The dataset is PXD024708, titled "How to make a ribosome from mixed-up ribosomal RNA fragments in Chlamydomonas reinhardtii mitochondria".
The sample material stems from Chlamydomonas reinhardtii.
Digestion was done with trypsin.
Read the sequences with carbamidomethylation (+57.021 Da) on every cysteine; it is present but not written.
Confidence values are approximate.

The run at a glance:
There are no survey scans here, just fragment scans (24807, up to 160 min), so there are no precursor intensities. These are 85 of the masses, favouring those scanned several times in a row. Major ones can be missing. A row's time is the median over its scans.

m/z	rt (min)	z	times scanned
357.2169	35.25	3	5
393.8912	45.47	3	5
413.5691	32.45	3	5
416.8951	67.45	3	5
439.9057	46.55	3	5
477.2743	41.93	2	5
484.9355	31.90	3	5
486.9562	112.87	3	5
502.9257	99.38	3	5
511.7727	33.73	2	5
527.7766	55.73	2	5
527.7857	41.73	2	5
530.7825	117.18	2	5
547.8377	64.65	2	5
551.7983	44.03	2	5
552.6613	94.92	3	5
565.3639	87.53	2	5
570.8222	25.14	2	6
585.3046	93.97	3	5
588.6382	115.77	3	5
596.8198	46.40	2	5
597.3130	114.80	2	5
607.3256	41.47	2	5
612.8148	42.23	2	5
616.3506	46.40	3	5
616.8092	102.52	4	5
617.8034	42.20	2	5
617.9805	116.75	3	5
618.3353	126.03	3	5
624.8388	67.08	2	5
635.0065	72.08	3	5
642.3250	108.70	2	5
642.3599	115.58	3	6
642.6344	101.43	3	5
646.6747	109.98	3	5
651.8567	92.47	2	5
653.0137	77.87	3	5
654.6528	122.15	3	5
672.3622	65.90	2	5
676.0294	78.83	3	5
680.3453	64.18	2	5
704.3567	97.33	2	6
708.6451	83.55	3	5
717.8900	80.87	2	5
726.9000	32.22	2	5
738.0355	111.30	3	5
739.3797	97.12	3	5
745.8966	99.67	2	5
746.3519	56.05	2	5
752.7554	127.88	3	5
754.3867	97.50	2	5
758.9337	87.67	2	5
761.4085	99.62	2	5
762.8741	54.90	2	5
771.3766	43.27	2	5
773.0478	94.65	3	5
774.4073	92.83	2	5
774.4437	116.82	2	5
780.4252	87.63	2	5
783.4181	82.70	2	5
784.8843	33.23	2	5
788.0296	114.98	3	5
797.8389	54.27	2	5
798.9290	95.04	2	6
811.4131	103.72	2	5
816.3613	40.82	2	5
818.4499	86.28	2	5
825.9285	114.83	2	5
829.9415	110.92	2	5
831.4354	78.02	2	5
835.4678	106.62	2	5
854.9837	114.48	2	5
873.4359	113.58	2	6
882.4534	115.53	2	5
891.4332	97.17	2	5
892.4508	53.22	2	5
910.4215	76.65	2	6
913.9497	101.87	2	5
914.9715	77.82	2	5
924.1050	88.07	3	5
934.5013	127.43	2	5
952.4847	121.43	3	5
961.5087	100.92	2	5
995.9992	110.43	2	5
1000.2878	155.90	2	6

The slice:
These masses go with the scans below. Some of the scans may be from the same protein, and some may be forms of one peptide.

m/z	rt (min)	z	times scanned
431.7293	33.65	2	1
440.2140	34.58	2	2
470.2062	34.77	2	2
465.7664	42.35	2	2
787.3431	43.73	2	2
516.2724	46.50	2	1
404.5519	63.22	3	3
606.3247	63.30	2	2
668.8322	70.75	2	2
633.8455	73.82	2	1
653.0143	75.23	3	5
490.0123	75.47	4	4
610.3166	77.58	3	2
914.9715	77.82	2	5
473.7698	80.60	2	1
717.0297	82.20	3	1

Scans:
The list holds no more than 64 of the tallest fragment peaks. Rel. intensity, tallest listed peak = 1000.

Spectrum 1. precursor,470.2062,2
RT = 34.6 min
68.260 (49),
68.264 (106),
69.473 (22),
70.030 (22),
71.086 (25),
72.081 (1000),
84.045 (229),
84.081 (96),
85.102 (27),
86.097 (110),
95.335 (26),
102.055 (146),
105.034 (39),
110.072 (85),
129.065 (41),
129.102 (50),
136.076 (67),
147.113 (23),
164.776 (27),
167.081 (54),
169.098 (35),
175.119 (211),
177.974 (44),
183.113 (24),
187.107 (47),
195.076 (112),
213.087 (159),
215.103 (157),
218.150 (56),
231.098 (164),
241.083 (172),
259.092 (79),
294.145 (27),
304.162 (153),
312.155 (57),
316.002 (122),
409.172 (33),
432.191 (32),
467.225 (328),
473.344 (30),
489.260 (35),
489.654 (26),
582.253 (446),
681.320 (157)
Match: EEVDYER (98%)
From: Mitochondrial glycoprotein (CHLRE_10g447100v5, A0A2K3DAY3)
Peak assignments: V immonium at 72.081 | E-H2O immonium at 84.045 | a1 at 102.055 | Y immonium at 136.076 | y1 at 175.119 | internal VD-CO at 187.107 | internal VD at 215.103 | a2 at 231.098 | b2-H2O at 241.083 | b2 at 259.092 | y2 at 304.162 | y3 at 467.225 | y4 at 582.253 | y5 at 681.320

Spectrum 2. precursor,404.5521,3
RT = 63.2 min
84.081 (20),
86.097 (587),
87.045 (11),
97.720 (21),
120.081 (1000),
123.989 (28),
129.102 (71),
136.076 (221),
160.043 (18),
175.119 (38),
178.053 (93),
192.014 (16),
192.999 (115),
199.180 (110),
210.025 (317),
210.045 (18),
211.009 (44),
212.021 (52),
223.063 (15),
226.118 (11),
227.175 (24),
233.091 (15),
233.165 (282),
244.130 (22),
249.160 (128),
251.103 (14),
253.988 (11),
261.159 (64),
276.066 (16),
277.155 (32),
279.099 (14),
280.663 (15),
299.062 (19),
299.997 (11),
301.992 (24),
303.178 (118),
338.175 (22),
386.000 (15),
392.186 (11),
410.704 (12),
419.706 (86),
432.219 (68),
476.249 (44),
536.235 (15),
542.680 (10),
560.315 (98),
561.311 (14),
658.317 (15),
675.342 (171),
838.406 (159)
Match: FLIYDKEQR (99%)
From: Mitochondrial glycoprotein (CHLRE_10g447100v5, A0A2K3DAY3)
Peak assignments: K-NH3 immonium at 84.081 | L/I immonium at 86.097 | F immonium at 120.081 | Y immonium at 136.076 | y1 at 175.119 | internal LI-CO at 199.180 | internal LI at 227.175 | a2 at 233.165 | internal DK at 244.130 | internal IY-CO at 249.160 | internal YD-CO at 251.103 | b2 at 261.159 | internal IY at 277.155 | internal YD at 279.099 | y4^2+ at 280.663 | y2 at 303.178 | y5^2+ at 338.175 | y6-H2O^2+ at 410.704 | y6^2+ at 419.706 | y3 at 432.219 | y7^2+ at 476.249 | internal YDKE at 536.235 | y4 at 560.315 | y5-NH3 at 658.317 | y5 at 675.342 | y6 at 838.406

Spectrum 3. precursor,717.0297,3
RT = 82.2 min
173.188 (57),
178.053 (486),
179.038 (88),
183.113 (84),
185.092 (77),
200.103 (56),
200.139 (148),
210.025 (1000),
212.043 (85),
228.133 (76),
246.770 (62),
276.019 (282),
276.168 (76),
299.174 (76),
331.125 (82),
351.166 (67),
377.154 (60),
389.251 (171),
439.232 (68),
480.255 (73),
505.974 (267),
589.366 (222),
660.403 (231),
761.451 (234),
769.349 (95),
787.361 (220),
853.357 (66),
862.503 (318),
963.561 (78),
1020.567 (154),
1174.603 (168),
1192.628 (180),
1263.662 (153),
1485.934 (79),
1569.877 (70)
Match: QVASATNDVAGDGTTTATVLTR (99%)
From: Mitochondrial chaperonin 60 (cpn60C, I2FKQ9)
Peak assignments: a2 at 200.139 | b2 at 228.133 | y2 at 276.168 | b3 at 299.174 | internal TND at 331.125 | y3 at 389.251 | b5-H2O at 439.232 | y5 at 589.366 | y6 at 660.403 | y7 at 761.451 | b8-H2O at 769.349 | b8 at 787.361 | y8 at 862.503 | y9 at 963.561 | y10 at 1020.567 | y12-H2O at 1174.603 | y12 at 1192.628 | y13 at 1263.662

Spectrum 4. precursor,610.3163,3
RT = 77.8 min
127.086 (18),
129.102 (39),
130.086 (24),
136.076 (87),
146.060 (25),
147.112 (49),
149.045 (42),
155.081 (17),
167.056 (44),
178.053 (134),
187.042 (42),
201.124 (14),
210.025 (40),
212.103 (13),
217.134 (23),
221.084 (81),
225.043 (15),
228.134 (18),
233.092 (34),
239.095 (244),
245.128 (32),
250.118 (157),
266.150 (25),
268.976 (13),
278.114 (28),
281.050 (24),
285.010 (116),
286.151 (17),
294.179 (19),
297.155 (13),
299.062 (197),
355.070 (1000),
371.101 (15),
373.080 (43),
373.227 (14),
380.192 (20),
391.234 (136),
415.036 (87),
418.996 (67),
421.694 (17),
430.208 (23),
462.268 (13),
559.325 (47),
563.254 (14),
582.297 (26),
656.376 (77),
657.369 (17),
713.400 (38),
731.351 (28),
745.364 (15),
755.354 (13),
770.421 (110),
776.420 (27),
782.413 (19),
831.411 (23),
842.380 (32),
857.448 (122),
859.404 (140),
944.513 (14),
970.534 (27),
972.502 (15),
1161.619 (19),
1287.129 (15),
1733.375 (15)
Match: NYERPAQISGGPPAPFK (99%)
From: Mitochondrial glycoprotein (CHLRE_10g447100v5, A0A2K3DAY3)
Peak assignments: y1-H2O at 129.102 | y1-NH3 at 130.086 | Y immonium at 136.076 | y1 at 147.112 | internal GGP at 212.103 | a2 at 250.118 | internal PPA at 266.150 | b2 at 278.114 | y2 at 294.179 | internal PAQ at 297.155 | y3 at 391.234 | b7-NH3^2+ at 421.694 | b7^2+ at 430.208 | y4 at 462.268 | y5 at 559.325 | b4 at 563.254 | y6 at 656.376 | y7 at 713.400 | b6 at 731.351 | y8 at 770.421 | y15^2+ at 776.420 | a7 at 831.411 | b7-NH3 at 842.380 | y9 at 857.448 | b7 at 859.404 | y10 at 970.534 | b8 at 972.502

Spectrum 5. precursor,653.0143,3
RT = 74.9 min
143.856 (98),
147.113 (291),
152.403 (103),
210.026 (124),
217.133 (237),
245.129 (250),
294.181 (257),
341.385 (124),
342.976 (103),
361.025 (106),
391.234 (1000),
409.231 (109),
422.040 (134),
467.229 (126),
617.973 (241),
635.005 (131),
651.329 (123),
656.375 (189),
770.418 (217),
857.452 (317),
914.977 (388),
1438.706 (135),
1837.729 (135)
Against scan 4, the neutral mass is about 128.09 Da heavier. The peaks in common include scan 4's y1, y2, y3, y6, y8 and y9.
Match: KNYERPAQISGGPPAPFK (90%)
From: Mitochondrial glycoprotein (CHLRE_10g447100v5, A0A2K3DAY3)
Peak assignments: y1 at 147.113 | internal PF-CO at 217.133 | internal PF at 245.129 | y2 at 294.181 | y3 at 391.234 | b12^2+ at 651.329 | y6 at 656.375 | y8 at 770.418 | y9 at 857.452 | y17^2+ at 914.977

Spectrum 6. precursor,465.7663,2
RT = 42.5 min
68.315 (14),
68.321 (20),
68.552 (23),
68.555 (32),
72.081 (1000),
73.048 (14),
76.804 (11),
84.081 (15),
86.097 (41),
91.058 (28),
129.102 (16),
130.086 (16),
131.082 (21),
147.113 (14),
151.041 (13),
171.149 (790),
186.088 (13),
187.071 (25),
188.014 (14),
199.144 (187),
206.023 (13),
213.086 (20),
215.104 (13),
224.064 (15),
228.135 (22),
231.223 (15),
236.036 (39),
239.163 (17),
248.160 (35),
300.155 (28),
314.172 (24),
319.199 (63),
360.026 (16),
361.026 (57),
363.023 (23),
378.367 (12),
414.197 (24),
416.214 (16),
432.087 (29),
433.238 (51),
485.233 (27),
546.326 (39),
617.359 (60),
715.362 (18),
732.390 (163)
Match: VVDALNATK (99%)
From: Mitochondrial chaperonin 60 (cpn60C, I2FKQ9)
Peak assignments: V immonium at 72.081 | K-NH3 immonium at 84.081 | L/I immonium at 86.097 | y1-H2O at 129.102 | y1-NH3 at 130.086 | y1 at 147.113 | a2 at 171.149 | internal NA at 186.088 | internal DA at 187.071 | b2 at 199.144 | internal VD at 215.104 | internal LN at 228.135 | y2 at 248.160 | internal DAL at 300.155 | b3 at 314.172 | y3 at 319.199 | internal DALN at 414.197 | y4-NH3 at 416.214 | y4 at 433.238 | y5 at 546.326 | y6 at 617.359 | y7-NH3 at 715.362 | y7 at 732.390

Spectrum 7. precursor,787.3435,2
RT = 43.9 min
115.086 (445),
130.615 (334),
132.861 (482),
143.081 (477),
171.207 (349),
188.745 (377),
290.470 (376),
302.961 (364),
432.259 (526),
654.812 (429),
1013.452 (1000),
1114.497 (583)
Match: AAMDATTSDYDREK (90%)
From: Mitochondrial chaperonin 60 (cpn60C, I2FKQ9)
Peak assignments: a2 at 115.086 | b2 at 143.081 | y3 at 432.259 | y8 at 1013.452 | y9 at 1114.497

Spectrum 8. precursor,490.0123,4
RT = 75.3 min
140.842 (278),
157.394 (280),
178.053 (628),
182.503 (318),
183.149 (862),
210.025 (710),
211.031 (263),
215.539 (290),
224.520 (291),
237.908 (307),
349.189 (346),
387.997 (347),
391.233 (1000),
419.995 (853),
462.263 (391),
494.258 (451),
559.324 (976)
Against scan 4, this peptide measures about 128.09 Da heavier. The peaks in common include scan 4's y3, y4 and y5. Moved by the same mass, divided by the ion's charge: scan 4's b7^2+ to 494.258 (b8^2+ here).
Match: KNYERPAQISGGPPAPFK (60%)
From: Mitochondrial glycoprotein (CHLRE_10g447100v5, A0A2K3DAY3), if the peptide is right
Peak assignments: y3 at 391.233 | y4 at 462.263 | b8^2+ at 494.258 | y5 at 559.324

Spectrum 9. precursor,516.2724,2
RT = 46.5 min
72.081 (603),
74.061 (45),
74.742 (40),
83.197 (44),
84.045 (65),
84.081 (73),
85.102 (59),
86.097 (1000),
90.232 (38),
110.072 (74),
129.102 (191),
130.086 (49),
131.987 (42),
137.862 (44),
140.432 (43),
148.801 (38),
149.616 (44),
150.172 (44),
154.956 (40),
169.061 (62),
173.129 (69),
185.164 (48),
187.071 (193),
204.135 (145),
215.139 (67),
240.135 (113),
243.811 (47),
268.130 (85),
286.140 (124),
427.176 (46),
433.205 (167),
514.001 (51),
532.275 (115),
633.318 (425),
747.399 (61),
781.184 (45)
Match: EGVITVNDGK (99%)
From: Mitochondrial chaperonin 60 (cpn60C, I2FKQ9)
Peak assignments: V immonium at 72.081 | T immonium at 74.061 | E-H2O immonium at 84.045 | K-NH3 immonium at 84.081 | L/I immonium at 86.097 | y1-H2O at 129.102 | y1-NH3 at 130.086 | b2-H2O at 169.061 | b2 at 187.071 | y2 at 204.135 | internal IT at 215.139 | b3-H2O at 268.130 | b3 at 286.140 | y4 at 433.205 | y5 at 532.275 | y6 at 633.318

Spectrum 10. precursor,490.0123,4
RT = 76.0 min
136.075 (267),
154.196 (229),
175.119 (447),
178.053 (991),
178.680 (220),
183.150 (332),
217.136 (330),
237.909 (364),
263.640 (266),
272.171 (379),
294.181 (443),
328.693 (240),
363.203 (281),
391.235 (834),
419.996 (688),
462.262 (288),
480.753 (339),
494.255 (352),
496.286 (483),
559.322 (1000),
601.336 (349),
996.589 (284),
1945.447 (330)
Against scan 4, the neutral mass is about 128.09 Da heavier. Shared peaks include that scan's y2, y3 and y5. Moved by the same mass, divided by the ion's charge: that scan's b7^2+ to 494.255 (b8^2+ here).
Match: KNYERPAQISGGPPAPFK (90%)
From: Mitochondrial glycoprotein (CHLRE_10g447100v5, A0A2K3DAY3)
Peak assignments: Y immonium at 136.075 | y2 at 294.181 | y6^2+ at 328.693 | internal PPAP at 363.203 | y3 at 391.235 | b8^2+ at 494.255 | y5 at 559.322

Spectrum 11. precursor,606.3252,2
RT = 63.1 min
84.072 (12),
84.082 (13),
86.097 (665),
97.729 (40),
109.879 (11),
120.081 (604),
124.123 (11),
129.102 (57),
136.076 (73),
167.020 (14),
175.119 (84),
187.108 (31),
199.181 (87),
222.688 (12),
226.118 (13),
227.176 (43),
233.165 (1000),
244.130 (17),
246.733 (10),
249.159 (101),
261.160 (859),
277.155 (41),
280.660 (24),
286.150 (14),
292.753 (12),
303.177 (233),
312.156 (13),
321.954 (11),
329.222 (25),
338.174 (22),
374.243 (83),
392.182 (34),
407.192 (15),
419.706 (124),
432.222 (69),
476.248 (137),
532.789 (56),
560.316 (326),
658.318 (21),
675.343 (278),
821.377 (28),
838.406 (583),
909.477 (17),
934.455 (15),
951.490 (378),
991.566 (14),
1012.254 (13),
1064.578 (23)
Same neutral mass as scan 2, in a different charge state and at about the same time. Shared peaks include scan 2's y3, y4, y4^2+, y5, y5^2+, y6, y6^2+ and y7^2+.
Match: FLIYDKEQR (99%)
From: Mitochondrial glycoprotein (CHLRE_10g447100v5, A0A2K3DAY3)
Peak assignments: K-NH3 immonium at 84.082 | L/I immonium at 86.097 | F immonium at 120.081 | Y immonium at 136.076 | y1 at 175.119 | internal LI-CO at 199.181 | internal LI at 227.176 | a2 at 233.165 | internal DK at 244.130 | internal IY-CO at 249.159 | b2 at 261.160 | internal IY at 277.155 | y4^2+ at 280.660 | y2-NH3 at 286.150 | y2 at 303.177 | y5^2+ at 338.174 | b3 at 374.243 | internal IYD at 392.182 | internal YDK at 407.192 | y6^2+ at 419.706 | y3 at 432.222 | y7^2+ at 476.248 | y8^2+ at 532.789 | y4 at 560.316 | y5-NH3 at 658.318 | y5 at 675.343 | y6-NH3 at 821.377 | y6 at 838.406 | b7 at 909.477 | y7-NH3 at 934.455 | y7 at 951.490 | y8 at 1064.578

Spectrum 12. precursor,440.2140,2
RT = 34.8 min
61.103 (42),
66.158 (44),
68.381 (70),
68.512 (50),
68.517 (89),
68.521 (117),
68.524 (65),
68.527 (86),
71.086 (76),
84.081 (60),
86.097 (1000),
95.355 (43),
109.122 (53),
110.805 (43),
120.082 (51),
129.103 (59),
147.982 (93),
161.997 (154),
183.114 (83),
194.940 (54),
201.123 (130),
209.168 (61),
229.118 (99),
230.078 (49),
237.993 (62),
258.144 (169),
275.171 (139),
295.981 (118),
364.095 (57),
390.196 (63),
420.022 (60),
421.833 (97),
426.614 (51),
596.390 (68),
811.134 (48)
Match: LDNFDQK (70%)
From: Mitochondrial chaperonin 60 (cpn60C, I2FKQ9), if the peptide is right
Peak assignments: K-NH3 immonium at 84.081 | L/I immonium at 86.097 | F immonium at 120.082 | y1-H2O at 129.103 | a2 at 201.123 | b2 at 229.118 | internal DN at 230.078 | y2-NH3 at 258.144 | y2 at 275.171 | y3 at 390.196

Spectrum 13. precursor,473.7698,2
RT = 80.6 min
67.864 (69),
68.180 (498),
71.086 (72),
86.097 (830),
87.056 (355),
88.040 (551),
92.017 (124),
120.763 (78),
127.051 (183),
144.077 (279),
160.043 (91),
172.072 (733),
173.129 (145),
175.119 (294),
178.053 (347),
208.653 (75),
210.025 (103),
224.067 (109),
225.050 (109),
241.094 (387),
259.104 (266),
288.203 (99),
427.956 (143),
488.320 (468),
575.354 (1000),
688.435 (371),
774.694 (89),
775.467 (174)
Match: NGSLSSLLR (99%)
From: Mitochondrial glycoprotein (CHLRE_10g447100v5, A0A2K3DAY3)
Peak assignments: L/I immonium at 86.097 | a1 at 87.056 | a2 at 144.077 | b2 at 172.072 | y1 at 175.119 | b3-H2O at 241.094 | b3 at 259.104 | y2 at 288.203 | y4 at 488.320 | y5 at 575.354 | y6 at 688.435 | y7 at 775.467

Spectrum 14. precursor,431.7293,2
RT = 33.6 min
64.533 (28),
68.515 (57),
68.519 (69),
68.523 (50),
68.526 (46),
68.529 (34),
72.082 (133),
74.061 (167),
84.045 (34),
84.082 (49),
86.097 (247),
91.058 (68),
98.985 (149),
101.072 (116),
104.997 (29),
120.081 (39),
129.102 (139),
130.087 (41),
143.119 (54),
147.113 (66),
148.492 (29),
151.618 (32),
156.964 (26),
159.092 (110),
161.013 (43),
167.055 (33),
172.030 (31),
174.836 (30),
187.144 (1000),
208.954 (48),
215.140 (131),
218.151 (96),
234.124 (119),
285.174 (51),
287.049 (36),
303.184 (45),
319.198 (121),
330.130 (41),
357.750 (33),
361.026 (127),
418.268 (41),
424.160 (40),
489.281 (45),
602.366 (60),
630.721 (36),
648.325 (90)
Match: TLDDVTAK (98%)
From: Mitochondrial chaperonin 60 (cpn60C, I2FKQ9)
Peak assignments: V immonium at 72.082 | a1 at 74.061 | K-NH3 immonium at 84.082 | L/I immonium at 86.097 | y1-H2O at 129.102 | y1-NH3 at 130.087 | y1 at 147.113 | a2 at 187.144 | b2 at 215.140 | y2 at 218.151 | y3 at 319.198 | internal DDV at 330.130 | y4 at 418.268 | y6 at 648.325

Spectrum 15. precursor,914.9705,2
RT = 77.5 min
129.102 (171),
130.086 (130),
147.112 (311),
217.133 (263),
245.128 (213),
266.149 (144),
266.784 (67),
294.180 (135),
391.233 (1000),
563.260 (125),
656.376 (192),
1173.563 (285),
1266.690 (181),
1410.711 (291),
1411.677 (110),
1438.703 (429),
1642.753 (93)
Same neutral mass as scan 4, in a different charge state and at about the same time. Shared peaks include that scan's b4, y1, y2, y3 and y6.
Match: NYERPAQISGGPPAPFK (90%)
From: Mitochondrial glycoprotein (CHLRE_10g447100v5, A0A2K3DAY3)
Peak assignments: y1-H2O at 129.102 | y1-NH3 at 130.086 | y1 at 147.112 | internal PF-CO at 217.133 | internal PF at 245.128 | internal PPA at 266.149 | y2 at 294.180 | y3 at 391.233 | b4 at 563.260 | y6 at 656.376 | b11 at 1173.563 | y13 at 1266.690 | a14 at 1410.711 | b14 at 1438.703

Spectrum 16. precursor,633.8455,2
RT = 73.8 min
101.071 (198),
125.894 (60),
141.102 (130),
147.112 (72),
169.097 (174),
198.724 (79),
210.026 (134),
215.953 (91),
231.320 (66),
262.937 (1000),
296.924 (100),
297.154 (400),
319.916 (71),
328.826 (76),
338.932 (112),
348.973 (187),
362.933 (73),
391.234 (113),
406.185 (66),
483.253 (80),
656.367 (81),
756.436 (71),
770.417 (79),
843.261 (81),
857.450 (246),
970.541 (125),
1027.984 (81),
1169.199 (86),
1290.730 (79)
Relative to scan 15, this peptide measures about 562.25 Da lighter. Recurring here: that scan's y1, y3 and y6.
Match: PAQISGGPPAPFK (99%)
From: Mitochondrial glycoprotein (CHLRE_10g447100v5, A0A2K3DAY3)
Peak assignments: Q immonium at 101.071 | a2 at 141.102 | y1 at 147.112 | b2 at 169.097 | b3 at 297.154 | y3 at 391.234 | y6 at 656.367 | y8 at 770.417 | y9 at 857.450 | y10 at 970.541

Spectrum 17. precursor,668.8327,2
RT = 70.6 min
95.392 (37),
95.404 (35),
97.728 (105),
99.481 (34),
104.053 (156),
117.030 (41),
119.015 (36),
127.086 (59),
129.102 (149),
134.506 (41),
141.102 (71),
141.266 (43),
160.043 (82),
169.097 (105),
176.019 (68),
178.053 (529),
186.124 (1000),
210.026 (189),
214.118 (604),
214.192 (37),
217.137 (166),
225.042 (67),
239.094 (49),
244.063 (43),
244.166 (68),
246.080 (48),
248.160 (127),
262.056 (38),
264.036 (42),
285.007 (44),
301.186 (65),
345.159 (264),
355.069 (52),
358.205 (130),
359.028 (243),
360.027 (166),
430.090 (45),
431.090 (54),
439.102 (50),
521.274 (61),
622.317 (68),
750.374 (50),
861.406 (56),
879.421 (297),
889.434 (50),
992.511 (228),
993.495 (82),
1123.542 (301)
Match: NVMIEQTYGGPK (99%)
From: Mitochondrial chaperonin 60 (cpn60C, I2FKQ9)
Peak assignments: M immonium at 104.053 | y1-H2O at 129.102 | a2 at 186.124 | b2 at 214.118 | y2 at 244.166 | y3 at 301.186 | b3 at 345.159 | y4 at 358.205 | y5 at 521.274 | y6 at 622.317 | y7 at 750.374 | y8-H2O at 861.406 | y8 at 879.421 | y9 at 992.511 | y10 at 1123.542

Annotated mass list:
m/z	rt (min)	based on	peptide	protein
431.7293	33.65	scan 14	TLDDVTAK	cpn60C
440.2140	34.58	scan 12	LDNFDQK (uncertain)	cpn60C, if the peptide is right
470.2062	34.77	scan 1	EEVDYER	Mitochondrial glycoprotein (A0A2K3DAY3)
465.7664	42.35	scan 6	VVDALNATK	cpn60C
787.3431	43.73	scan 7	AAMDATTSDYDREK	cpn60C
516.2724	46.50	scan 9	EGVITVNDGK	cpn60C
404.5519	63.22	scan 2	FLIYDKEQR	Mitochondrial glycoprotein (A0A2K3DAY3)
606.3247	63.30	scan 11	FLIYDKEQR	Mitochondrial glycoprotein (A0A2K3DAY3)
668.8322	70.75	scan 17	NVMIEQTYGGPK	cpn60C
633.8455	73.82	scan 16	PAQISGGPPAPFK	Mitochondrial glycoprotein (A0A2K3DAY3)
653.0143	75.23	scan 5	KNYERPAQISGGPPAPFK	Mitochondrial glycoprotein (A0A2K3DAY3)
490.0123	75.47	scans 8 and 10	KNYERPAQISGGPPAPFK	Mitochondrial glycoprotein (A0A2K3DAY3)
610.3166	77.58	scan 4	NYERPAQISGGPPAPFK	Mitochondrial glycoprotein (A0A2K3DAY3)
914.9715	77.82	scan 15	NYERPAQISGGPPAPFK	Mitochondrial glycoprotein (A0A2K3DAY3)
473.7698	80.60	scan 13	NGSLSSLLR	Mitochondrial glycoprotein (A0A2K3DAY3)
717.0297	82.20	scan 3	QVASATNDVAGDGTTTATVLTR	cpn60C

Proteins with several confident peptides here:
- Scans 1, 2, 4, 5, 10, 11, 13, 15 and 16: 6 peptides of Mitochondrial glycoprotein (CHLRE_10g447100v5, A0A2K3DAY3). These scans cover residues 71-104 and 229-237 of its 253 residues. Scan 8 may belong here too.
- Scans 3, 6, 7, 9, 14 and 17: 6 peptides of Mitochondrial chaperonin 60 (cpn60C, I2FKQ9). These scans cover residues 64-75, 103-124, 199-208, 378-391, 423-431 and 452-459 of its 571 residues. Scan 12 may belong here too.